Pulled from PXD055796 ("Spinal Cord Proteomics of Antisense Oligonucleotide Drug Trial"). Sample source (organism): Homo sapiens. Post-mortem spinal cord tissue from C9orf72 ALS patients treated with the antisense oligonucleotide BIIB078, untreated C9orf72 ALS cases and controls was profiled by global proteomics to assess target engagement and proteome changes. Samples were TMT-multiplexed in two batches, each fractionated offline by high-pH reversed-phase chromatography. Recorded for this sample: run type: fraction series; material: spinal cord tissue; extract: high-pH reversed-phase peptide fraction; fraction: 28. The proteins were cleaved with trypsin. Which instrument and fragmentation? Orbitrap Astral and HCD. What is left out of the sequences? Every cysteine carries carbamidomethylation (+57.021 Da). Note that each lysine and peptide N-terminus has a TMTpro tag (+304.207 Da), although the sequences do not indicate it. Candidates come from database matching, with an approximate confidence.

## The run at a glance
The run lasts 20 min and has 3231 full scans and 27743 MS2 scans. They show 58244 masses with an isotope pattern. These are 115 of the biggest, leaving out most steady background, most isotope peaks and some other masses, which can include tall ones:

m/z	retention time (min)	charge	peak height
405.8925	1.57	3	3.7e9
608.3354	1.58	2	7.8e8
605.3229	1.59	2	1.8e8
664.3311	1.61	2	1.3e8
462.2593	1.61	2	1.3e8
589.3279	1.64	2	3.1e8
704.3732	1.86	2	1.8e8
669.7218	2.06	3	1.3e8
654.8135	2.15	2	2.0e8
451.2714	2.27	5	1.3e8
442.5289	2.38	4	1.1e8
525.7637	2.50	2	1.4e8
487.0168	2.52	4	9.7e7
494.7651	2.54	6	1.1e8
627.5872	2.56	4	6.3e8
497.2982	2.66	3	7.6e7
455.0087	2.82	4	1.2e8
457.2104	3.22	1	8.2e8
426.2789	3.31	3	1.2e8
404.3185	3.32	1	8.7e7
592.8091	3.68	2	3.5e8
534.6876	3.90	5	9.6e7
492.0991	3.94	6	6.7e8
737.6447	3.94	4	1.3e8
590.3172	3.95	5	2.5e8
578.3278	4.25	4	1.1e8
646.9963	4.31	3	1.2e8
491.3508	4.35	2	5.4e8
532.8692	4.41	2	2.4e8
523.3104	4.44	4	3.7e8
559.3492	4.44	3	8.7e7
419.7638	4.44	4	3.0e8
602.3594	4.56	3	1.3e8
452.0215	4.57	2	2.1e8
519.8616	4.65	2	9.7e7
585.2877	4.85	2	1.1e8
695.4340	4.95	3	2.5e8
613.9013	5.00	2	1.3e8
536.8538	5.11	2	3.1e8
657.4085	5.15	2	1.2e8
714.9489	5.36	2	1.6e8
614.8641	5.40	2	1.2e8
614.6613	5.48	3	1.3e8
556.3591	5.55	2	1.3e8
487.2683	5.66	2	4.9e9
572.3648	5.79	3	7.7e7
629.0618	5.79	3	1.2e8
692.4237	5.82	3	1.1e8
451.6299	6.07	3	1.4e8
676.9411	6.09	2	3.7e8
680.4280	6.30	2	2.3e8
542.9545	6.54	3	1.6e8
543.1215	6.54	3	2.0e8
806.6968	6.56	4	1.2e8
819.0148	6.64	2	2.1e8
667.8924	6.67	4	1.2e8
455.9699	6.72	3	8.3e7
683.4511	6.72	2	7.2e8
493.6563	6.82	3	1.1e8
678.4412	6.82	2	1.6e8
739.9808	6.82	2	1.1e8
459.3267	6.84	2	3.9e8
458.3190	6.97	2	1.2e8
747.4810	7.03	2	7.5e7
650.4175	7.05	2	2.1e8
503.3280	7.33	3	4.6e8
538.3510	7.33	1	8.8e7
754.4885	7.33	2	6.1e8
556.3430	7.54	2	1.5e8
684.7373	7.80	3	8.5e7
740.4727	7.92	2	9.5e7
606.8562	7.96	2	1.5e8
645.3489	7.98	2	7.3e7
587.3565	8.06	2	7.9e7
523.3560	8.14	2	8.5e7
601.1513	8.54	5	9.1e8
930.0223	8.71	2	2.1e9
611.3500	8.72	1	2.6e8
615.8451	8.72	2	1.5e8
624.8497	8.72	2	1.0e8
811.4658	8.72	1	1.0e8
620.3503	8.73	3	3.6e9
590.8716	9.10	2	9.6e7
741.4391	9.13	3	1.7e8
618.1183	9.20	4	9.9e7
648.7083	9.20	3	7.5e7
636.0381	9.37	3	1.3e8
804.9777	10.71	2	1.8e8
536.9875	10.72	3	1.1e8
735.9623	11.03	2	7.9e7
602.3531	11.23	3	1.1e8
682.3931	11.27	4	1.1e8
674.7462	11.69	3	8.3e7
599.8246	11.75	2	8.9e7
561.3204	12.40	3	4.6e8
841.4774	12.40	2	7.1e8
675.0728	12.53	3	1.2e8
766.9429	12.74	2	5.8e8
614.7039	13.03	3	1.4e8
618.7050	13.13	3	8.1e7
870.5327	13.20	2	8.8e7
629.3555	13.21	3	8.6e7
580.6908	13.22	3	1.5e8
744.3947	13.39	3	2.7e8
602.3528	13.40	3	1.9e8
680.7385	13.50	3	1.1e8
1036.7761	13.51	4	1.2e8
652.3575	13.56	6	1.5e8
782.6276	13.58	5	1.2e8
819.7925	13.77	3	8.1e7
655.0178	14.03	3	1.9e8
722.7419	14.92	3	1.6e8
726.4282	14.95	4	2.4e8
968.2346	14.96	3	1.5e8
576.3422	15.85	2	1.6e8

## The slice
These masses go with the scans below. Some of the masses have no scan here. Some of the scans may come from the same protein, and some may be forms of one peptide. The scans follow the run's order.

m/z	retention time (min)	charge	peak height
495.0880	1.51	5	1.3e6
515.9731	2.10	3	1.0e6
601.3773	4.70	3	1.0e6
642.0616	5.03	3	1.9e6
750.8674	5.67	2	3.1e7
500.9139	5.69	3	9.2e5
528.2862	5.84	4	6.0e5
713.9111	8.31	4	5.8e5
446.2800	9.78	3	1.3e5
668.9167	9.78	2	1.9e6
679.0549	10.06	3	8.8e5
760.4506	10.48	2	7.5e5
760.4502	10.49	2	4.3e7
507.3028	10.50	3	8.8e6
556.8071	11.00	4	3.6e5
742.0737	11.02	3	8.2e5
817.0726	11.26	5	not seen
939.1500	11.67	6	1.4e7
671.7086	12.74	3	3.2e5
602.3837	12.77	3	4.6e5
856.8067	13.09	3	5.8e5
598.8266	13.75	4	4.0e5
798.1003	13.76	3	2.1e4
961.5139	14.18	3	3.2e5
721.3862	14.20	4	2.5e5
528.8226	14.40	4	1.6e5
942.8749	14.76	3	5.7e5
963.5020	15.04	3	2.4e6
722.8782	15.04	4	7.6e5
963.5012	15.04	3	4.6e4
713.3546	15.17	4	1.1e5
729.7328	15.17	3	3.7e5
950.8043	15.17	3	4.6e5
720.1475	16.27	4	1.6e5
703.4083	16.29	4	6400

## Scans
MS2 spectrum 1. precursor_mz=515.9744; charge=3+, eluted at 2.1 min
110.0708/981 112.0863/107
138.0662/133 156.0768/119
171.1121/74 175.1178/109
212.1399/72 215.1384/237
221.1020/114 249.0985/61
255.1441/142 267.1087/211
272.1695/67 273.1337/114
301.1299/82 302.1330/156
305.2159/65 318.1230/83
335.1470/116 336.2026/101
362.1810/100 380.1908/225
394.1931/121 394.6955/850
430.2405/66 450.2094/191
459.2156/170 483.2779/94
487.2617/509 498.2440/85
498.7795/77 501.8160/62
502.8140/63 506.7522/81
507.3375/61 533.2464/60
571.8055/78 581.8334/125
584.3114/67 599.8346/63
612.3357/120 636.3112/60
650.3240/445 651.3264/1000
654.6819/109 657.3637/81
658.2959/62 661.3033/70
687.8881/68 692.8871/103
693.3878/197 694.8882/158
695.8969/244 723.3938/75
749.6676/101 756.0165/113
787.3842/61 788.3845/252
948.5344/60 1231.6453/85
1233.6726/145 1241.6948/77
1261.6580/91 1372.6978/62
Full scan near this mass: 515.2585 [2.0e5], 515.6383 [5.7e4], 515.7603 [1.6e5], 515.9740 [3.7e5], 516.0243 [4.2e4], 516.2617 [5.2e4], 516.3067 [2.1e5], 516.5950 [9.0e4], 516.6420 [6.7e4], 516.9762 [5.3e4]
First choice: YIKPTCR (prob. 0.90)
Fragment annotation: 335.1470 (y2) | 175.1178 (y1) | 112.0863 (R-NH3 immonium) | 483.2779 (y5++) | 318.1230 (y2-NH3) | 507.3375 (b3++) | 533.2464 (y4)

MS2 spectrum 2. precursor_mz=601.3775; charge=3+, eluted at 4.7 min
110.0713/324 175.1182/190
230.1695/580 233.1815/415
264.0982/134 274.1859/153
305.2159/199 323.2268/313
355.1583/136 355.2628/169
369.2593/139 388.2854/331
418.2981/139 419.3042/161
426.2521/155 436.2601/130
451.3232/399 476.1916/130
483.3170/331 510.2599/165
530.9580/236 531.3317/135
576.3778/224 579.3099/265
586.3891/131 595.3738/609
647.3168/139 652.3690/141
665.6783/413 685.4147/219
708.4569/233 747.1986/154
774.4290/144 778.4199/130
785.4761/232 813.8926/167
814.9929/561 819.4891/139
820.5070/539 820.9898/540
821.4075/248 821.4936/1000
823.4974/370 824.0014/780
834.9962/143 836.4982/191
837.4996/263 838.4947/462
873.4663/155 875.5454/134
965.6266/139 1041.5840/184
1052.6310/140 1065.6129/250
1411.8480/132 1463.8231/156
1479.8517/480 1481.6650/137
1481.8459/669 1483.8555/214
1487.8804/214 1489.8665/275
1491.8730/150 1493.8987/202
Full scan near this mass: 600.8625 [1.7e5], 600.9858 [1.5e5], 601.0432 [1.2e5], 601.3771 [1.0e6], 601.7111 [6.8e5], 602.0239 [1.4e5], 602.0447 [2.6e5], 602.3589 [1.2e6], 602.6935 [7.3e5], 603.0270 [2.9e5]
First choice: KLDELGSK (prob. 0.90)
Fragment annotation: 595.3738 (y3) | 451.3232 (y1) | 483.3170 (b3++) | 837.4996 (y5) | 1065.6129 (y7) | 708.4569 (y4) | 305.2159 (whole tag) | 369.2593 (b1++) | 819.4891 (y5-H2O) | 965.6266 (b3)

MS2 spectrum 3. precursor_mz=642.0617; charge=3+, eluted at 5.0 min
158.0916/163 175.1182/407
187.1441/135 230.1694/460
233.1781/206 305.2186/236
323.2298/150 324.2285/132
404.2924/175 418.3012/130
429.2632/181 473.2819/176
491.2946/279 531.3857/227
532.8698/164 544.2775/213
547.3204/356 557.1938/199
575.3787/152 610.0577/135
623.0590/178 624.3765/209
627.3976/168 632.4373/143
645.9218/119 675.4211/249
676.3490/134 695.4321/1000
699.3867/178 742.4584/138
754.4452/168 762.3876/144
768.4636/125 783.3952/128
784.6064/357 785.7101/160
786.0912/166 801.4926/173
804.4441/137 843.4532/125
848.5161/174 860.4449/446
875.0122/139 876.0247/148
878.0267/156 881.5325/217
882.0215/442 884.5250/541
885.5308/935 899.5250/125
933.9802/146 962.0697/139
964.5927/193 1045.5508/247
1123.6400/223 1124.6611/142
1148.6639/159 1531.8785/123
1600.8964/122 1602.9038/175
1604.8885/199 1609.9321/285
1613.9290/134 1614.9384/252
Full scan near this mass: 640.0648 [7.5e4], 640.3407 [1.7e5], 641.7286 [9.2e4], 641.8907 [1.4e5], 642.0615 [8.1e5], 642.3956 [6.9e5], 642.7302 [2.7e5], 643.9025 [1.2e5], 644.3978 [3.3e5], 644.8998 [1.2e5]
First choice: LITKPSEGTTLR (prob. 0.99)
Fragment annotation: 860.4449 (y8) | 175.1182 (y1) | 547.3204 (y5) | 531.3857 (b2) | 532.8698 (b4++) | 158.0916 (y1-NH3) | 632.4373 (b3) | 676.3490 (y6) | 418.3012 (b1) | 768.4636 (b9++)

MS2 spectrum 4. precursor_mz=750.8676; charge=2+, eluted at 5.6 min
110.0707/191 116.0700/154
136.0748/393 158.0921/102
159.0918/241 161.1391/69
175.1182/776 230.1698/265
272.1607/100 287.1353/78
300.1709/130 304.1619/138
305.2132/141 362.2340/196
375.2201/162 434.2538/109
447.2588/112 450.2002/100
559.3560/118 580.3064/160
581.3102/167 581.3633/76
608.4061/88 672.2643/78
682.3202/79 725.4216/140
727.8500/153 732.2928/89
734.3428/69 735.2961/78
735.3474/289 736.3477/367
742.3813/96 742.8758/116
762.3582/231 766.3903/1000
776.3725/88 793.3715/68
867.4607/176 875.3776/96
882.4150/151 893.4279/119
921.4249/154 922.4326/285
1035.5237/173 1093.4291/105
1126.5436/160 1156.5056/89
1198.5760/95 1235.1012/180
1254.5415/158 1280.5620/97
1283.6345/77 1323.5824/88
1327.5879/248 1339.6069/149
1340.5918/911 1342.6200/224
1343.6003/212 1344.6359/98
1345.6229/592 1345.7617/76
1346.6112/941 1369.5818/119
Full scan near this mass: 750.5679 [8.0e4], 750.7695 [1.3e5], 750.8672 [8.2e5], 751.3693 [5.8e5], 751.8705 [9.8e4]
First choice: GEEDWLYER (prob. 0.99)
Fragment annotation: 766.3903 (y5) | 175.1182 (y1) | 136.0748 (Y immonium) | 735.3474 (b4) | 159.0918 (W immonium) | 362.2340 (b1) | 580.3064 (y4) | 921.4249 (b5) | 305.2132 (whole tag) | 304.1619 (y2) | 893.4279 (a5) | 158.0921 (y1-NH3) | 450.2002 (y3-NH3) | 287.1353 (y2-NH3)

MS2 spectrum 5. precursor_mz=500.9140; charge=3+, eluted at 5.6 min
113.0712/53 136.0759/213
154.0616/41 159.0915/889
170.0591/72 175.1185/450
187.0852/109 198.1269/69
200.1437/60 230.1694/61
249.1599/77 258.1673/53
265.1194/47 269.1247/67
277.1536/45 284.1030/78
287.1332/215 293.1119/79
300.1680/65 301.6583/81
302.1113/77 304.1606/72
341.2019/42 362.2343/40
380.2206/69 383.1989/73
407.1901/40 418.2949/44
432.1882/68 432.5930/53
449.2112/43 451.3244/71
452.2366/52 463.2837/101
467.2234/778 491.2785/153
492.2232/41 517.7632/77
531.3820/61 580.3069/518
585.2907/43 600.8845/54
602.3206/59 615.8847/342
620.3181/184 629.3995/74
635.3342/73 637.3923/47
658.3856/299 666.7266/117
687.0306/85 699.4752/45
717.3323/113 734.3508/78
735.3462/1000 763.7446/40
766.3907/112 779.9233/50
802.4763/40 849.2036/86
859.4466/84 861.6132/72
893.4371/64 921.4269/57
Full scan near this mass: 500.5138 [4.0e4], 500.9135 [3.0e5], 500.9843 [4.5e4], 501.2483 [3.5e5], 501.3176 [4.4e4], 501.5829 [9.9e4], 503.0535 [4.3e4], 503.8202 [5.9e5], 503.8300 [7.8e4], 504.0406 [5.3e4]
The same neutral mass as scan 4, at another charge and at about the same time. The peaks in common include scan 4's b1, b4, b5, y1, y2, y4 and y5.
First choice: GEEDWLYER (prob. 0.99)
Fragment annotation: 735.3462 (b4) | 159.0915 (W immonium) | 467.2234 (y3) | 580.3069 (y4) | 175.1185 (y1) | 287.1332 (y2-NH3) | 136.0759 (Y immonium) | 620.3181 (b3) | 491.2785 (b2) | 717.3323 (b4-H2O) | 766.3907 (y5) | 463.2837 (a2) | 293.1119 (internal YE) | 302.1113 (internal DW) | 249.1599 (internal LY-CO) | 304.1606 (y2) | 300.1680 (internal WL) | 921.4269 (b5) | 265.1194 (internal YE-CO) | 277.1536 (internal LY) | 449.2112 (y3-H2O) | 362.2343 (b1)

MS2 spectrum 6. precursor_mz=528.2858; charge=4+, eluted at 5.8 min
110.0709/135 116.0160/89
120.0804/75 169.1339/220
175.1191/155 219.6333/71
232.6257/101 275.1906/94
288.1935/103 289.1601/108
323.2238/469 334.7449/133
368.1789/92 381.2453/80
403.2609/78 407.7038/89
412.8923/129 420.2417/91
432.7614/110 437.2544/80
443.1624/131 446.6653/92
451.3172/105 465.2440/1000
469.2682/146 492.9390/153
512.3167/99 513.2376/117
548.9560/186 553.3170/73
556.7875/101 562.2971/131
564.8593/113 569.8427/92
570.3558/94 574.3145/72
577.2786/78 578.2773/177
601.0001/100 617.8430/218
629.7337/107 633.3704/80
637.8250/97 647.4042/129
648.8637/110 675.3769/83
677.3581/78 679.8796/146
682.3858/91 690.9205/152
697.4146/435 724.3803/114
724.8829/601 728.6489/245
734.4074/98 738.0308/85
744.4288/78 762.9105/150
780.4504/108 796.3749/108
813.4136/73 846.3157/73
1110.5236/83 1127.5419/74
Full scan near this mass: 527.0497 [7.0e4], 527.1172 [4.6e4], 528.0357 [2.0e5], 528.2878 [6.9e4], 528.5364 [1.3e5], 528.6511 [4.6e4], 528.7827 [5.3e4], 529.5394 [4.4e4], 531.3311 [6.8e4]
First choice: unassigned

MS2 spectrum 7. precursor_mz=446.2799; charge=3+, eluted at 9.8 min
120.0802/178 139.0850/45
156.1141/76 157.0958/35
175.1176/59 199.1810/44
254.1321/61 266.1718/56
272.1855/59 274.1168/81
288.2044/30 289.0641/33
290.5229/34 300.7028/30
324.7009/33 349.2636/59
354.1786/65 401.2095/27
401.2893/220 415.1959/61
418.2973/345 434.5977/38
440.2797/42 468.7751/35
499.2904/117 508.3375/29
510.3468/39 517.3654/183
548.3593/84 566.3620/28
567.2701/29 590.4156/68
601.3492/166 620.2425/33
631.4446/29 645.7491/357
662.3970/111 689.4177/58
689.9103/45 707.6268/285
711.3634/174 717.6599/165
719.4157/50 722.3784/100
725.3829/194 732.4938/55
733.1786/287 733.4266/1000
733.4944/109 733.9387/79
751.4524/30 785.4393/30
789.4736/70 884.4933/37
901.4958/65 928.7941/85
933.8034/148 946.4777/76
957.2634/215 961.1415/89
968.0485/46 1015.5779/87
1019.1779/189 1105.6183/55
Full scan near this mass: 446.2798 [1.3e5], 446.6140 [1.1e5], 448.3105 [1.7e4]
First choice: IVTGNFILR (prob. 0.99)
Fragment annotation: 418.2973 (b1) | 401.2893 (y3) | 517.3654 (b2) | 120.0802 (F immonium) | 662.3970 (y5) | 548.3593 (y4) | 789.4736 (b5) | 590.4156 (a3) | 175.1176 (y1) | 266.1718 (y4-NH3++) | 719.4157 (y6) | 440.2797 (prec-H2O+++) | 288.2044 (y2)

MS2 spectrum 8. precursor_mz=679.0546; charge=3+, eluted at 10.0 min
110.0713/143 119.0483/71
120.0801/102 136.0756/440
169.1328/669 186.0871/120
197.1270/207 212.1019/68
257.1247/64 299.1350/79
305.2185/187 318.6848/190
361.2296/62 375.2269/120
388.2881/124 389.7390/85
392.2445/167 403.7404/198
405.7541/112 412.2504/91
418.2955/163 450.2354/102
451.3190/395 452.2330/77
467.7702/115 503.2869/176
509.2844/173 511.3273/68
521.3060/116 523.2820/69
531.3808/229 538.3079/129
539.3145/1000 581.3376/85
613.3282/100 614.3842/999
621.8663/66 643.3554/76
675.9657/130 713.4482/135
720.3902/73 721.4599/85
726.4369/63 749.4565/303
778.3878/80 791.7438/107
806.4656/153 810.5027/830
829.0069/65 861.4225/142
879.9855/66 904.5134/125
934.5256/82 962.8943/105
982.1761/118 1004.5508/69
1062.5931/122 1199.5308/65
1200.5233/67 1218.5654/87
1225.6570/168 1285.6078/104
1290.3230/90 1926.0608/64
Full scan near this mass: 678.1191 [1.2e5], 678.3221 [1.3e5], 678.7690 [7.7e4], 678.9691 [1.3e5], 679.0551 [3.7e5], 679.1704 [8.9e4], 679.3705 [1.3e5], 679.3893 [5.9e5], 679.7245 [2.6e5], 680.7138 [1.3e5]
First choice: SFPLGQAGYPVYK (prob. 0.99)
Fragment annotation: 539.3145 (b2) | 614.3842 (y2) | 810.5027 (y4) | 169.1328 (internal PV-CO) | 136.0756 (Y immonium) | 451.3190 (y1) | 749.4565 (b4) | 197.1270 (internal PV) | 1225.6570 (b9) | 392.2445 (b1) | 806.4656 (b5) | 713.4482 (y3) | 1062.5931 (b8) | 186.0871 (internal GQ) | 521.3060 (b2-H2O) | 405.7541 (y4++) | 120.0801 (F immonium) | 721.4599 (a4) | 934.5256 (b6) | 511.3273 (a2) | 257.1247 (internal GQA)

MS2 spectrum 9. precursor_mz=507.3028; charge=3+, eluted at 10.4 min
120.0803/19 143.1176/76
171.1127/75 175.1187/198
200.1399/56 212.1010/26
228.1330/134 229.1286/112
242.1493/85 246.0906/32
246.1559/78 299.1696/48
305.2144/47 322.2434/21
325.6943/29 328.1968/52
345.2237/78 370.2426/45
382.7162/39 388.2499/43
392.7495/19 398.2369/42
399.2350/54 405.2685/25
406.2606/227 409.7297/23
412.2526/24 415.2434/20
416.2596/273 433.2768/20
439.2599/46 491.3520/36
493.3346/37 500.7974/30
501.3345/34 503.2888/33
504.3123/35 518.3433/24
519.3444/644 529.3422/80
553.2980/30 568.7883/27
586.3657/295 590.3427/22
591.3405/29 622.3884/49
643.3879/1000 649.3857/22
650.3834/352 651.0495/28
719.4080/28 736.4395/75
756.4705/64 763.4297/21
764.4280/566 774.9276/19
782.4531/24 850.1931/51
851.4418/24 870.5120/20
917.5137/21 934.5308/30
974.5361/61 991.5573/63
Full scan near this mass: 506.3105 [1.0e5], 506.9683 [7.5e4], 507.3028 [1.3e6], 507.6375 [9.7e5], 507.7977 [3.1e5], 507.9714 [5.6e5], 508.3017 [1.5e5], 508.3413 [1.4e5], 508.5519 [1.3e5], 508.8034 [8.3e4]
First choice: TLMNLGGLAVAR (prob. 0.99)
Fragment annotation: 643.3879 (y7) | 519.3444 (b2) | 764.4280 (b4) | 650.3834 (b3) | 586.3657 (y6) | 416.2596 (y4) | 406.2606 (b1) | 175.1187 (y1) | 228.1330 (internal NL) | 229.1286 (y2-NH3) | 242.1493 (internal GLA) | 529.3422 (y5) | 345.2237 (y3) | 246.1559 (y2) | 143.1176 (internal LG-CO) | 171.1127 (internal LG) | 756.4705 (y8) | 991.5573 (b7) | 974.5361 (b7-NH3) | 200.1399 (internal NL-CO) | 399.2350 (y4-NH3) | 328.1968 (y3-NH3) | 622.3884 (a3) | 299.1696 (internal GGLA) | 305.2144 (whole tag) | 491.3520 (a2) | 501.3345 (b2-H2O) | 246.0906 (internal MN) | 934.5308 (b6) | 917.5137 (b6-NH3) | 870.5120 (y9)

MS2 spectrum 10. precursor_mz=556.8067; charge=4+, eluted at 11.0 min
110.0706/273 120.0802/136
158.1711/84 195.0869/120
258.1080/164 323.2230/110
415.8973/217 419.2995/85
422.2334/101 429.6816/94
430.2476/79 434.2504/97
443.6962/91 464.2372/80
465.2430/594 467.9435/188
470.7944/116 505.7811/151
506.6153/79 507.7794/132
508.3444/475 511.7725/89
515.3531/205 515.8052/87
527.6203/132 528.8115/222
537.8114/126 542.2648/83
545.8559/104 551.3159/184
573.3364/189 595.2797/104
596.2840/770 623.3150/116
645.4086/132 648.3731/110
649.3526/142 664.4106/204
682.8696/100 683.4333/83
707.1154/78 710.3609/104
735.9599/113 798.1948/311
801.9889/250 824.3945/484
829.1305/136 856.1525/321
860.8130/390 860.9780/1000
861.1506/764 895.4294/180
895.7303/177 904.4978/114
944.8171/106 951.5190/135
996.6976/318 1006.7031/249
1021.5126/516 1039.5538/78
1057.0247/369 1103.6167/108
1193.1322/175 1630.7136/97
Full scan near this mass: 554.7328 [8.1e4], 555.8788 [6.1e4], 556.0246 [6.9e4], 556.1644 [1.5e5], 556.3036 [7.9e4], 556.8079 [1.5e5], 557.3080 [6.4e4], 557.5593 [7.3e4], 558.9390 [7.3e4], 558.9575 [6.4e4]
First choice: CMLDAALATLNTHGK (prob. 0.99)
Fragment annotation: 596.2840 (b2) | 465.2430 (b1) | 824.3945 (b4) | 508.3444 (y2) | 110.0706 (H immonium) | 528.8115 (y7-H2O++) | 573.3364 (y8++) | 895.4294 (b5) | 258.1080 (internal DAA) | 645.4086 (y3) | 537.8114 (y7++) | 422.2334 (y5-NH3++)

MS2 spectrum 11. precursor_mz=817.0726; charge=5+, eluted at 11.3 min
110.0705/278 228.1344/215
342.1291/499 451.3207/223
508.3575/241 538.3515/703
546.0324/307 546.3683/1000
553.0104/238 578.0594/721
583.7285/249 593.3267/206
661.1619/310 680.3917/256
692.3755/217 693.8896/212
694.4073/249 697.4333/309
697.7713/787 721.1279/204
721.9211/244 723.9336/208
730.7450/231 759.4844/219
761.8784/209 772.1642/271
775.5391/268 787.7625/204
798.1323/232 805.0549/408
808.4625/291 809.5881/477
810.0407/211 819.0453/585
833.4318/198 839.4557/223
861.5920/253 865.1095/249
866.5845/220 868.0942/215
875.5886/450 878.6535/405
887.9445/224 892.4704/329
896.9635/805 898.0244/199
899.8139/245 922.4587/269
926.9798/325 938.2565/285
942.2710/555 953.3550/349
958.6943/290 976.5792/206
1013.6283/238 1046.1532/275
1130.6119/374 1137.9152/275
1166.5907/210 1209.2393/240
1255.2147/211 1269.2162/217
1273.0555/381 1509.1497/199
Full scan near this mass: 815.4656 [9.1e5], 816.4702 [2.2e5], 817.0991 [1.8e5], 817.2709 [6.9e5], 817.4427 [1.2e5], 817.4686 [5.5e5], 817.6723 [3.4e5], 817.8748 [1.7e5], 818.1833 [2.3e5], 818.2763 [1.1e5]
First choice: KKPALVSIPEDVVQAEAGGMHTVCLSK (prob. 0.90)
Fragment annotation: 546.3683 (b7+++) | 896.9635 (y14++) | 697.7713 (b11+++) | 538.3515 (y2) | 819.0453 (b7++) | 342.1291 (internal PED) | 875.5886 (b8++) | 1130.6119 (y7-H2O) | 110.0705 (H immonium) | 1046.1532 (b11++) | 775.5391 (b6++) | 1209.2393 (b14++) | 887.9445 (y14-H2O++) | 451.3207 (y1) | 866.5845 (b8-H2O++) | 810.0407 (b7-H2O++) | 1166.5907 (y19++)

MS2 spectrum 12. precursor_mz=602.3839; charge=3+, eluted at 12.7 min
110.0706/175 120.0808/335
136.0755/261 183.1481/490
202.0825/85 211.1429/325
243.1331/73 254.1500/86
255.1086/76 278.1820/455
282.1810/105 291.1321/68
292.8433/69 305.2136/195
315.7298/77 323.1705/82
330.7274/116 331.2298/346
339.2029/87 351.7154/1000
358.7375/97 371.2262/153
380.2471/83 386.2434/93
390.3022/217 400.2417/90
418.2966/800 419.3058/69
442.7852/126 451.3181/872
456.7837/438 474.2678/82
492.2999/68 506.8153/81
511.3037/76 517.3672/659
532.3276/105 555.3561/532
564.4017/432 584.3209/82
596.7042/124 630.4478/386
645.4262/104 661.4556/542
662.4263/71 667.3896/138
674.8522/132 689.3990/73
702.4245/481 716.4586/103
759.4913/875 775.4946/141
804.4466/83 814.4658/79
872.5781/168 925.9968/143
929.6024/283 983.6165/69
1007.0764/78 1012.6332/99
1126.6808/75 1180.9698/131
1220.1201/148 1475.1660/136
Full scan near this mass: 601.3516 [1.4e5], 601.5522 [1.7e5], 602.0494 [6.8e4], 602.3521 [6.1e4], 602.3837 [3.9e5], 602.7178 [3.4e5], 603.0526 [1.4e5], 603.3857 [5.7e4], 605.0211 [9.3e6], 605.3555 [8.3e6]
First choice: IVIELGTNPLK (prob. 0.99)
Fragment annotation: 759.4913 (b4) | 451.3181 (y1) | 418.2966 (b1) | 517.3672 (b2) | 661.4556 (y3) | 183.1481 (internal PL-CO) | 564.4017 (y2) | 630.4478 (b3) | 331.2298 (y3++) | 211.1429 (internal PL) | 929.6024 (b6) | 390.3022 (a1) | 305.2136 (whole tag) | 872.5781 (b5) | 775.4946 (y4) | 596.7042 (prec-NH3+++) | 1012.6332 (b7-H2O) | 1126.6808 (b8-H2O) | 243.1331 (internal IE)

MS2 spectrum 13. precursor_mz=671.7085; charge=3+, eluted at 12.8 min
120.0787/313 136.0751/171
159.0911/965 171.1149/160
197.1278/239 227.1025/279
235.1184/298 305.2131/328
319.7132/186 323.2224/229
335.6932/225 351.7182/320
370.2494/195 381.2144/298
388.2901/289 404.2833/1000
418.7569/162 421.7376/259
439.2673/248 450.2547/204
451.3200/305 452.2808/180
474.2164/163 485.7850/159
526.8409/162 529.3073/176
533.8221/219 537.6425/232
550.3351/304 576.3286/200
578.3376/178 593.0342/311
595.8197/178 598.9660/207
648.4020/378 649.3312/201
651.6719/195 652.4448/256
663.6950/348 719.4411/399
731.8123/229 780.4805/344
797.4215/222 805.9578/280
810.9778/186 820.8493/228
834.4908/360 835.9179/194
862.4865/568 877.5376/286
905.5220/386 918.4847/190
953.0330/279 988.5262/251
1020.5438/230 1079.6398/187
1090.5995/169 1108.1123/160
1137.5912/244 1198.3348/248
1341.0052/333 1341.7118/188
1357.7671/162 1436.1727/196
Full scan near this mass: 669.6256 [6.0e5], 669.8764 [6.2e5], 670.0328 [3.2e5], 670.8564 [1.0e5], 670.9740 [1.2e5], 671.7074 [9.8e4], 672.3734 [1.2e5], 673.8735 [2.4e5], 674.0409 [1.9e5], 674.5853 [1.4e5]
First choice: VPFAWCAPESLK (prob. 0.99)
Fragment annotation: 404.2833 (b1) | 159.0911 (W immonium) | 719.4411 (b4) | 905.5220 (b5) | 648.4020 (b3) | 780.4805 (y4) | 305.2131 (whole tag) | 120.0787 (F immonium) | 451.3200 (y1) | 877.5376 (y5) | 439.2673 (y5++) | 1090.5995 (y7-H2O)

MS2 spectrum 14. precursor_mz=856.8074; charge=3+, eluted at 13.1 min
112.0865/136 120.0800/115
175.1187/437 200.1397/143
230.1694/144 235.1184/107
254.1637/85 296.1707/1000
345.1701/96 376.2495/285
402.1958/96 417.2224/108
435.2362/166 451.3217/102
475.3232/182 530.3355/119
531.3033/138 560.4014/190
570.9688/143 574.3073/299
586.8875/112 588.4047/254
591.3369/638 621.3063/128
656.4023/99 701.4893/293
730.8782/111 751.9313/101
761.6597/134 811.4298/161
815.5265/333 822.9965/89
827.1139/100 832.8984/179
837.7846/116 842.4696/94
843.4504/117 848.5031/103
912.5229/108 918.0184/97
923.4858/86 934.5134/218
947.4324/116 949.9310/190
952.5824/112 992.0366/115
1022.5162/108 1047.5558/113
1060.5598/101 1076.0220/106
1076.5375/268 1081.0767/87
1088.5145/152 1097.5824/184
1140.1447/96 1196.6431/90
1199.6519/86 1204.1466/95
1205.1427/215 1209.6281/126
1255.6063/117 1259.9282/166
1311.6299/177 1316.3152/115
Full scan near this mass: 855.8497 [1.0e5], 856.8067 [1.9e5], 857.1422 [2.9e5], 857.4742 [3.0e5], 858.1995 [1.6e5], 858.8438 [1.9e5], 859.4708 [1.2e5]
First choice: AVLLNLGTIELYGSNDPYRR (prob. 0.90)
Fragment annotation: 296.1707 (y4++) | 591.3369 (y4) | 175.1187 (y1) | 815.5265 (b5) | 574.3073 (y4-NH3) | 701.4893 (b4) | 376.2495 (b1) | 588.4047 (b3) | 560.4014 (a3) | 475.3232 (b2) | 112.0865 (R-NH3 immonium) | 947.4324 (y8-NH3) | 1047.5558 (y18++) | 417.2224 (internal PYR) | 402.1958 (y6-NH3++) | 345.1701 (y5-NH3++)

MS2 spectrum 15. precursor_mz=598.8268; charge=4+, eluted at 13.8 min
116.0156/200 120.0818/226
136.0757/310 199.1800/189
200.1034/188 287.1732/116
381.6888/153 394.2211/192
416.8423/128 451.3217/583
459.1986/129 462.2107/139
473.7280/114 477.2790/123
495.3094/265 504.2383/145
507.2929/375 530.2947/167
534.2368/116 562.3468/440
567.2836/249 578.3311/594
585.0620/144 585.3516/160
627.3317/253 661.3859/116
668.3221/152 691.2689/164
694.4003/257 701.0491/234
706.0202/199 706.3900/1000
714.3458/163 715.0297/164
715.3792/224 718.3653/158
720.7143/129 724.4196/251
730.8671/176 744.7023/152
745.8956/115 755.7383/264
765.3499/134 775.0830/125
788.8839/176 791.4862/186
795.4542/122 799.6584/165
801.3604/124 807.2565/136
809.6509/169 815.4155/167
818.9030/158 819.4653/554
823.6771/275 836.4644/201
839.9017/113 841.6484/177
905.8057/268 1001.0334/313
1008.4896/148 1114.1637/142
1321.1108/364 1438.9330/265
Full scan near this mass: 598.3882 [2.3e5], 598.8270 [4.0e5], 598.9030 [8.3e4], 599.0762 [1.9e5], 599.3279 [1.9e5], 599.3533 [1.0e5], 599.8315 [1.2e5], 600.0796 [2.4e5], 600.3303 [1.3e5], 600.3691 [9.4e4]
First choice: MAAQIIGNMYSLTDQK (prob. 0.99)
Fragment annotation: 706.3900 (b4) | 578.3311 (b3) | 451.3217 (y1) | 819.4653 (b5) | 562.3468 (y2-NH3) | 507.2929 (b2) | 136.0757 (Y immonium) | 694.4003 (y3) | 730.8671 (y10++) | 795.4542 (y4)

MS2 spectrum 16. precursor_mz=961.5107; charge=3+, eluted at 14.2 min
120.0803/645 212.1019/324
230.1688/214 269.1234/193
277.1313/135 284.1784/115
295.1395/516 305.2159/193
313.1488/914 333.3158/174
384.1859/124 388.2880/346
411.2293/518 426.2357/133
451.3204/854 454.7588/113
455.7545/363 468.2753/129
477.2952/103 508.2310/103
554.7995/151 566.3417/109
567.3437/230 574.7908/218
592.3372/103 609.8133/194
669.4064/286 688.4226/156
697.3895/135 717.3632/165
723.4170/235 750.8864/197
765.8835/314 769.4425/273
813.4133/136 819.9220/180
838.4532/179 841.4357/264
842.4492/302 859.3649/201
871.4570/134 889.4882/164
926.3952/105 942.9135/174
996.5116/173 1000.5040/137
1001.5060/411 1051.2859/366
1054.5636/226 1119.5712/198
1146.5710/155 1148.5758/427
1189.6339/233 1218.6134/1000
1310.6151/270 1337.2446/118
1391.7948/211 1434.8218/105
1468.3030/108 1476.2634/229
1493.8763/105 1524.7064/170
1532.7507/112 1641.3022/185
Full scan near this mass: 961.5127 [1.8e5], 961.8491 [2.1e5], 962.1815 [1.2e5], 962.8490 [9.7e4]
First choice: YVTTCAFAPNTLLLATGSMDK (prob. 0.90)
Fragment annotation: 1218.6134 (b8) | 313.1488 (internal PNT) | 451.3204 (y1) | 120.0803 (F immonium) | 295.1395 (internal PNT-H2O) | 769.4425 (b4) | 841.4357 (y5) | 567.3437 (b2) | 305.2159 (whole tag) | 996.5116 (y7-NH3) | 554.7995 (y8-H2O++) | 1000.5040 (b6) | 697.3895 (y3) | 426.2357 (internal PNTL) | 468.2753 (b1) | 384.1859 (internal APNT) | 566.3417 (y2)

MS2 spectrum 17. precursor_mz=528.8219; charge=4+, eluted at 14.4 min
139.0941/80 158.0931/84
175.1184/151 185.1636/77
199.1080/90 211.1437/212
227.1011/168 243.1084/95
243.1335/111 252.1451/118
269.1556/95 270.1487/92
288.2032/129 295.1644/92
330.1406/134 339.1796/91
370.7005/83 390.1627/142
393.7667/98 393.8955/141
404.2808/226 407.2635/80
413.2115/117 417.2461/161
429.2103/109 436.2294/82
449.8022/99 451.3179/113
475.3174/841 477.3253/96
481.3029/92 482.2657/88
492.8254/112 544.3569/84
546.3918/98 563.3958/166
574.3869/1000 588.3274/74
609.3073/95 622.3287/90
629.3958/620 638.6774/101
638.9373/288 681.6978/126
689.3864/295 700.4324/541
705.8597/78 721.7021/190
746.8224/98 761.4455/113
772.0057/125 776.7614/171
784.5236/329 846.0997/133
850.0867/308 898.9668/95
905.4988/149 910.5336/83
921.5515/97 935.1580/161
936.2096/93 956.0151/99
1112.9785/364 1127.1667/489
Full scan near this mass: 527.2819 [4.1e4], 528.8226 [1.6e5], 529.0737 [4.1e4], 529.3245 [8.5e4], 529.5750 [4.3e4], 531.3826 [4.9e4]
First choice: VAVPLLSSGGQVAVLELR (prob. 0.99)
Fragment annotation: 574.3869 (b3) | 475.3174 (b2) | 629.3958 (y5) | 700.4324 (y6) | 784.5236 (b5) | 404.2808 (b1) | 417.2461 (y3) | 175.1184 (y1) | 330.1406 (internal SGGQ) | 288.2032 (y2) | 546.3918 (a3) | 243.1084 (internal GGQ) | 158.0931 (y1-NH3) | 910.5336 (y8-NH3)

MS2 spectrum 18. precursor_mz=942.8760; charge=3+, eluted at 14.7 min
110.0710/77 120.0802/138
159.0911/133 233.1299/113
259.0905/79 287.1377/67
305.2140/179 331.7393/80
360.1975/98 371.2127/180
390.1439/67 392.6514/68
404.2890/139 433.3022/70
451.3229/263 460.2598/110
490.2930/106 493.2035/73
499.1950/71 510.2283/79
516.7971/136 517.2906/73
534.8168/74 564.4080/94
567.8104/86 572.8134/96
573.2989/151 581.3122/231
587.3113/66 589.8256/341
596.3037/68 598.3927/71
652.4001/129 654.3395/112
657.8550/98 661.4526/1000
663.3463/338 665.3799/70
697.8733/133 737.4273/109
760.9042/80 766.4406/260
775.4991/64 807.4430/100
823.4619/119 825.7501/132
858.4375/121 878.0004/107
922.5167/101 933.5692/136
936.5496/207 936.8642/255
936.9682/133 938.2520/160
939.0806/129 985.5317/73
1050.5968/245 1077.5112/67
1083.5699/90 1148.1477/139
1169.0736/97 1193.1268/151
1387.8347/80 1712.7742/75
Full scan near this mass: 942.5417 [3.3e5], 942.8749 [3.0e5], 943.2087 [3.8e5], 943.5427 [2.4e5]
First choice: VTFNGLNQM(ox)IVIELGTNPLK via the M+1 peak (prob. 0.99)
Fragment annotation: 661.4526 (y3) | 451.3229 (y1) | 766.4406 (b4) | 936.8642 (prec-NH3+++) | 1050.5968 (b7) | 936.5496 (b6) | 305.2140 (whole tag) | 404.2890 (b1) | 120.0802 (F immonium) | 933.5692 (y6) | 652.4001 (b3) | 823.4619 (b5) | 360.1975 (internal M(ox)IV) | 564.4080 (y2) | 1387.8347 (y10) | 390.1439 (internal NQM(ox)) | 775.4991 (y4)

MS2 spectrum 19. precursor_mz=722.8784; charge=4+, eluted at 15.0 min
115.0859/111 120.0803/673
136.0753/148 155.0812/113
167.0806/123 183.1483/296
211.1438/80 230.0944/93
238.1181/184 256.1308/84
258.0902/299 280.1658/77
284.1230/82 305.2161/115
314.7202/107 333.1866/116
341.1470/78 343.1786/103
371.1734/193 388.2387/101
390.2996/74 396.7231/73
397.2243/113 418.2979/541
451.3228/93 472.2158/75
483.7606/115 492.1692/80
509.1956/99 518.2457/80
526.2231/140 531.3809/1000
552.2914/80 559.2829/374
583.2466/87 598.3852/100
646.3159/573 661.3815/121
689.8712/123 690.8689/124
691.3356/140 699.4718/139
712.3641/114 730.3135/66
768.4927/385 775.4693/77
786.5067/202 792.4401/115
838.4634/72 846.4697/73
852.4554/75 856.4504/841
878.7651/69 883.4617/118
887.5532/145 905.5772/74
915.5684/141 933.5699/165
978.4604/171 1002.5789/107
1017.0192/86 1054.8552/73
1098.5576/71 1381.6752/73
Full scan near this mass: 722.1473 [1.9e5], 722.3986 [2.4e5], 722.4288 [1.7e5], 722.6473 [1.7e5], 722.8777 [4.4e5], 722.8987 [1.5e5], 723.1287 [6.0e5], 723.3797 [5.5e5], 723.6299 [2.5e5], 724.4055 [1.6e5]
First choice: LLPASFPCIFGPGENQPLSPEASR (prob. 0.90)
Fragment annotation: 531.3809 (b2) | 856.4504 (y8) | 120.0803 (F immonium) | 646.3159 (y6) | 418.2979 (b1) | 768.4927 (b5-H2O) | 559.2829 (y5) | 258.0902 (internal PC) | 183.1483 (internal LP-CO) | 786.5067 (b5) | 371.1734 (internal PCI) | 238.1181 (internal PAS-H2O) | 978.4604 (y18++) | 933.5699 (b6) | 915.5684 (b6-H2O) | 691.3356 (y13++) | 526.2231 (internal PGENQ) | 699.4718 (b4) | 333.1866 (y3) | 305.2161 (whole tag) | 155.0812 (internal GP) | 230.0944 (internal PC-CO) | 256.1308 (internal PAS) | 284.1230 (internal PGE) | 518.2457 (internal FPCI) | 211.1438 (internal LP) | 341.1470 (internal GPGE) | 390.2996 (a1) | 905.5772 (a6) | 1381.6752 (y13) | 1098.5576 (y10)

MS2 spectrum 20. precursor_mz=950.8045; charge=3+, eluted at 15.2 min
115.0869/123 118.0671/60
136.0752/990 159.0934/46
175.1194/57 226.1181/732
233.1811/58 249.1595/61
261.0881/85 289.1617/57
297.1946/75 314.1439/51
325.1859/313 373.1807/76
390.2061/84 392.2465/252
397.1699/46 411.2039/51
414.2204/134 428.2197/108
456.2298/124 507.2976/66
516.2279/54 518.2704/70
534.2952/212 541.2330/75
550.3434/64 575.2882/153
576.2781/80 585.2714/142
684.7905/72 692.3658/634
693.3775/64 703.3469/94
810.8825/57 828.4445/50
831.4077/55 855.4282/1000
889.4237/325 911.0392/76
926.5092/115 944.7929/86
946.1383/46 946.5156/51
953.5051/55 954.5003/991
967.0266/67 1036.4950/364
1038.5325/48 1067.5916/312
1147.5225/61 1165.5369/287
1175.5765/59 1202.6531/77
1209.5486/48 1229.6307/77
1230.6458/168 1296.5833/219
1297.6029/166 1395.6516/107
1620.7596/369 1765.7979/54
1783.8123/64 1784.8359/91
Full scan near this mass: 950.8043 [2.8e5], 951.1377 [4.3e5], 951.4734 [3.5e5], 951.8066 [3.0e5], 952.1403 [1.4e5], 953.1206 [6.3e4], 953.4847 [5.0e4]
First choice: SWGGYVLYPQVMEFWQGQTNR (prob. 0.99)
Fragment annotation: 855.4282 (b5) | 954.5003 (b6) | 136.0752 (Y immonium) | 226.1181 (internal PQ) | 692.3658 (b4) | 1620.7596 (y13) | 1036.4950 (y8) | 889.4237 (y7) | 325.1859 (internal PQV) | 1067.5916 (b7) | 1165.5369 (y9) | 392.2465 (b1) | 1296.5833 (y10) | 1230.6458 (b8) | 575.2882 (y5) | 585.2714 (internal PQVME) | 456.2298 (internal PQVM) | 926.5092 (a6) | 1395.6516 (y11) | 703.3469 (y6) | 944.7929 (prec-H2O+++) | 261.0881 (internal ME) | 390.2061 (y3) | 1202.6531 (a8) | 373.1807 (y3-NH3) | 518.2704 (y4) | 1783.8123 (y14) | 1147.5225 (y9-H2O) | 175.1194 (y1) | 289.1617 (y2) | 810.8825 (y13++) | 1765.7979 (y14-H2O) | 314.1439 (internal QGQ) | 159.0934 (W immonium)

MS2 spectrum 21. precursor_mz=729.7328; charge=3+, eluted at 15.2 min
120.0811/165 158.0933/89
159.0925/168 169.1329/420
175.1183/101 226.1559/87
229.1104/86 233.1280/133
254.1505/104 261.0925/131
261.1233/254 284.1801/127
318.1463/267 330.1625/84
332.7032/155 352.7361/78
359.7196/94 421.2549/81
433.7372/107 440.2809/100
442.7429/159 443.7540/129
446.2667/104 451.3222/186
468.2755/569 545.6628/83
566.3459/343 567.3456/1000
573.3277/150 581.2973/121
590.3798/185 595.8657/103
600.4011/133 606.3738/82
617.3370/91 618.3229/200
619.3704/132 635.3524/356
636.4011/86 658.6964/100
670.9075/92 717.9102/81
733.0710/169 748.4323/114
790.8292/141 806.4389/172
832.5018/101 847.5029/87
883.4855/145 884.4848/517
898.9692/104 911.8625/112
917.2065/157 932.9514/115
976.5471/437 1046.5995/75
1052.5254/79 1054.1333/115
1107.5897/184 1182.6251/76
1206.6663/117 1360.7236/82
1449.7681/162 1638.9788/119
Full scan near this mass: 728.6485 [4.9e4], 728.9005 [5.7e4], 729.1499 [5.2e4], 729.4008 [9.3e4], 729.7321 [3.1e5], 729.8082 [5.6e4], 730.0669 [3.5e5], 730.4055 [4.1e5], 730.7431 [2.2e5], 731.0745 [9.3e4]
First choice: YVPYGPVMEVLPYLSR (prob. 0.99)
Fragment annotation: 567.3456 (b2) | 468.2755 (b1) | 884.4848 (b5) | 976.5471 (y8) | 635.3524 (y5) | 318.1463 (internal PYG) | 618.3229 (y5-NH3) | 1107.5897 (y9) | 1206.6663 (y10) | 748.4323 (y6) | 254.1505 (internal GPV) | 175.1183 (y1) | 440.2809 (a1) | 617.3370 (y5-H2O) | 158.0933 (y1-NH3) | 847.5029 (y7) | 636.4011 (a3) | 1360.7236 (y12)

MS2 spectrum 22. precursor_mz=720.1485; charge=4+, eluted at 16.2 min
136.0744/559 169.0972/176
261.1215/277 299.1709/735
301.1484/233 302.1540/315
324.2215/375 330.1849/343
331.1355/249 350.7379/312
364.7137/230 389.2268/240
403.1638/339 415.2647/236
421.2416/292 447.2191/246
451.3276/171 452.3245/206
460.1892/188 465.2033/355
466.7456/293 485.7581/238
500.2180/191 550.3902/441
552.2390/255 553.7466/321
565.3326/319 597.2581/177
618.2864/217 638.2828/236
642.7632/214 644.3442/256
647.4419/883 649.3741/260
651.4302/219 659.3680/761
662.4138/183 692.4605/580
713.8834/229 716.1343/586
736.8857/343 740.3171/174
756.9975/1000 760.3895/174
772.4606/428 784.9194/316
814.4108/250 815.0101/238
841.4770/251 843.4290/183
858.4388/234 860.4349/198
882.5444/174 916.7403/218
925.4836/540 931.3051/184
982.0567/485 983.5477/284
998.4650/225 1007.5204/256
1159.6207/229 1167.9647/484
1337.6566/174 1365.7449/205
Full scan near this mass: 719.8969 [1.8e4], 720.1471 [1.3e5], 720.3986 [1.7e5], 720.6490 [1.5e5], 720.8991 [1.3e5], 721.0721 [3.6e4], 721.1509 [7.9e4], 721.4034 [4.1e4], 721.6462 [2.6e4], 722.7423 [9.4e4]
First choice: DGT(-h2o)VLCELINALYPEGQAPVK (prob. 0.25); alternatively D(-h2o)GTVLCELINALYPEGQAPVK (prob. 0.15)
The peaks do not settle the modification site.
Fragment annotation (top candidate): 647.4419 (y3) | 659.3680 (b4) | 299.1709 (internal INA) | 136.0744 (Y immonium) | 550.3902 (y2) | 772.4606 (b5) | 324.2215 (y3++) | 403.1638 (internal LCE) | 565.3326 (y8++) | 415.2647 (y5-NH3++) | 1159.6207 (y18++) | 451.3276 (y1)

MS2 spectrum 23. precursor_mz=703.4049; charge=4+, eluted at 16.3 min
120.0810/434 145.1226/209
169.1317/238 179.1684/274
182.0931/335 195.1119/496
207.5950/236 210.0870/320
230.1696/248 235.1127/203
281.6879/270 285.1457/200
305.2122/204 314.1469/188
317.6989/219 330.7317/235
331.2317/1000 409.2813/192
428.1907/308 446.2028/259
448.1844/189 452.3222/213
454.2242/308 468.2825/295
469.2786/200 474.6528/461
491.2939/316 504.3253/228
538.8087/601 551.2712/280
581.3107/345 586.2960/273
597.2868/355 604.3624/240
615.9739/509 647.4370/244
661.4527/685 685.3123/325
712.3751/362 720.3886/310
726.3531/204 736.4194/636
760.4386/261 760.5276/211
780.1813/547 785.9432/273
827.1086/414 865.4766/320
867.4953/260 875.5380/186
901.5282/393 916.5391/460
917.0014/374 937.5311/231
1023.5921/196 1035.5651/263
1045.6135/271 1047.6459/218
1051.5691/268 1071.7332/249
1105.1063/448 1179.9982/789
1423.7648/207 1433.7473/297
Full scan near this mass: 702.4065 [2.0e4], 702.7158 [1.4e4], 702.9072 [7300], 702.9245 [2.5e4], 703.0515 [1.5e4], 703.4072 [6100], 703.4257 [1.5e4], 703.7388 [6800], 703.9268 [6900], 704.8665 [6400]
First choice: VTFN(deam)GLNQMIVIELGTNPLK (prob. 0.25)
Fragment annotation: 331.2317 (y3++) | 661.4527 (y3) | 916.5391 (y6-NH3) | 120.0810 (F immonium) | 1051.5691 (b7) | 937.5311 (b6) | 1423.7648 (b10) | 305.2122 (whole tag)

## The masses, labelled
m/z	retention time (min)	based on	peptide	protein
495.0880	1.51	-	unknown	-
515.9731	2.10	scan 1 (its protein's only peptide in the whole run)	YIKPTCR	CPB2 (rests on one peptide)
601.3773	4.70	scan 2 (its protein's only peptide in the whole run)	KLDELGSK	CLDN11 (rests on one peptide)
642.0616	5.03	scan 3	LITKPSEGTTLR	MRE11
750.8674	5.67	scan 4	GEEDWLYER	PNPO
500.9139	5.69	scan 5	GEEDWLYER	PNPO
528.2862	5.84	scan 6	unknown	-
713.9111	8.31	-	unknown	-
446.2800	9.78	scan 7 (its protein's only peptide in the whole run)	IVTGNFILR	FBXO22 (rests on one peptide)
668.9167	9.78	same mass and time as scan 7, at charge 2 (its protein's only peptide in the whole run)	IVTGNFILR	FBXO22 (rests on one peptide)
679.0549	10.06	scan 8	SFPLGQAGYPVYK	PRODH
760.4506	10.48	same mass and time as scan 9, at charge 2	TLMNLGGLAVAR	TAGLN2
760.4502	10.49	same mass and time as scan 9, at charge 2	TLMNLGGLAVAR	TAGLN2
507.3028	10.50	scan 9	TLMNLGGLAVAR	TAGLN2
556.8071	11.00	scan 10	CMLDAALATLNTHGK	GCN1
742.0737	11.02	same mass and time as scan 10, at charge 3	CMLDAALATLNTHGK	GCN1
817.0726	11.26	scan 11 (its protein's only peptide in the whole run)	KKPALVSIPEDVVQAEAGGMHTVCLSK	RCC1 (rests on one peptide)
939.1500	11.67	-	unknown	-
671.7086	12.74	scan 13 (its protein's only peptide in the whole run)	VPFAWCAPESLK	TNK2 (rests on one peptide)
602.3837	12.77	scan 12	IVIELGTNPLK	DCN
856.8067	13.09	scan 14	AVLLNLGTIELYGSNDPYRR	STXBP5
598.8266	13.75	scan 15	MAAQIIGNMYSLTDQK	GCN1
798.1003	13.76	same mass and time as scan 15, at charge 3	MAAQIIGNMYSLTDQK	GCN1
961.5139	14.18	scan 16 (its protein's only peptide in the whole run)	YVTTCAFAPNTLLLATGSMDK	WDSUB1 (rests on one peptide)
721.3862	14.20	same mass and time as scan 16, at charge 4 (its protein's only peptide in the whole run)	YVTTCAFAPNTLLLATGSMDK	WDSUB1 (rests on one peptide)
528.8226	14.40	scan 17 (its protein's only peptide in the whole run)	VAVPLLSSGGQVAVLELR	CORO7 (rests on one peptide)
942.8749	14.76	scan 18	VTFNGLNQM(ox)IVIELGTNPLK via the M+1 peak	DCN
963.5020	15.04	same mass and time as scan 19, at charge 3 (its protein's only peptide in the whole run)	LLPASFPCIFGPGENQPLSPEASR	OPLAH (rests on one peptide)
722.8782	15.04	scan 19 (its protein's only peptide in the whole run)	LLPASFPCIFGPGENQPLSPEASR	OPLAH (rests on one peptide)
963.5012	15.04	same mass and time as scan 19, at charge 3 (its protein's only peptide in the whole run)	LLPASFPCIFGPGENQPLSPEASR	OPLAH (rests on one peptide)
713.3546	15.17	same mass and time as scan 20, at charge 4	SWGGYVLYPQVMEFWQGQTNR	PNPO
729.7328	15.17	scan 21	YVPYGPVMEVLPYLSR	PRODH
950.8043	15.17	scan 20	SWGGYVLYPQVMEFWQGQTNR	PNPO
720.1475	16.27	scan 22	DGT(-h2o)VLCELINALYPEGQAPVK (only a guess)	TAGLN2, if the peptide is right
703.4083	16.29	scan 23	VTFN(deam)GLNQMIVIELGTNPLK (only a guess)	DCN, if the peptide is right

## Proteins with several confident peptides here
- Scans 4, 5 and 20: 2 peptides of Pyridoxine-5'-phosphate oxidase (PNPO, Q9NVS9). These scans cover residues 205-225 and 250-258 of its 261 residues.
- Scans 8 and 21: 2 peptides of Proline dehydrogenase 1, mitochondrial (PRODH, O43272). These scans cover residues 535-563 of its 600 residues.
- Scans 10 and 15: 2 peptides of Stalled ribosome sensor GCN1 (GCN1, Q92616). These scans cover residues 1275-1289 and 1634-1649 of its 2671 residues.
- Scans 12 and 18: 2 peptides of Decorin (DCN, P07585). These scans cover residues 168-187 of its 359 residues. Scan 23 may belong here too.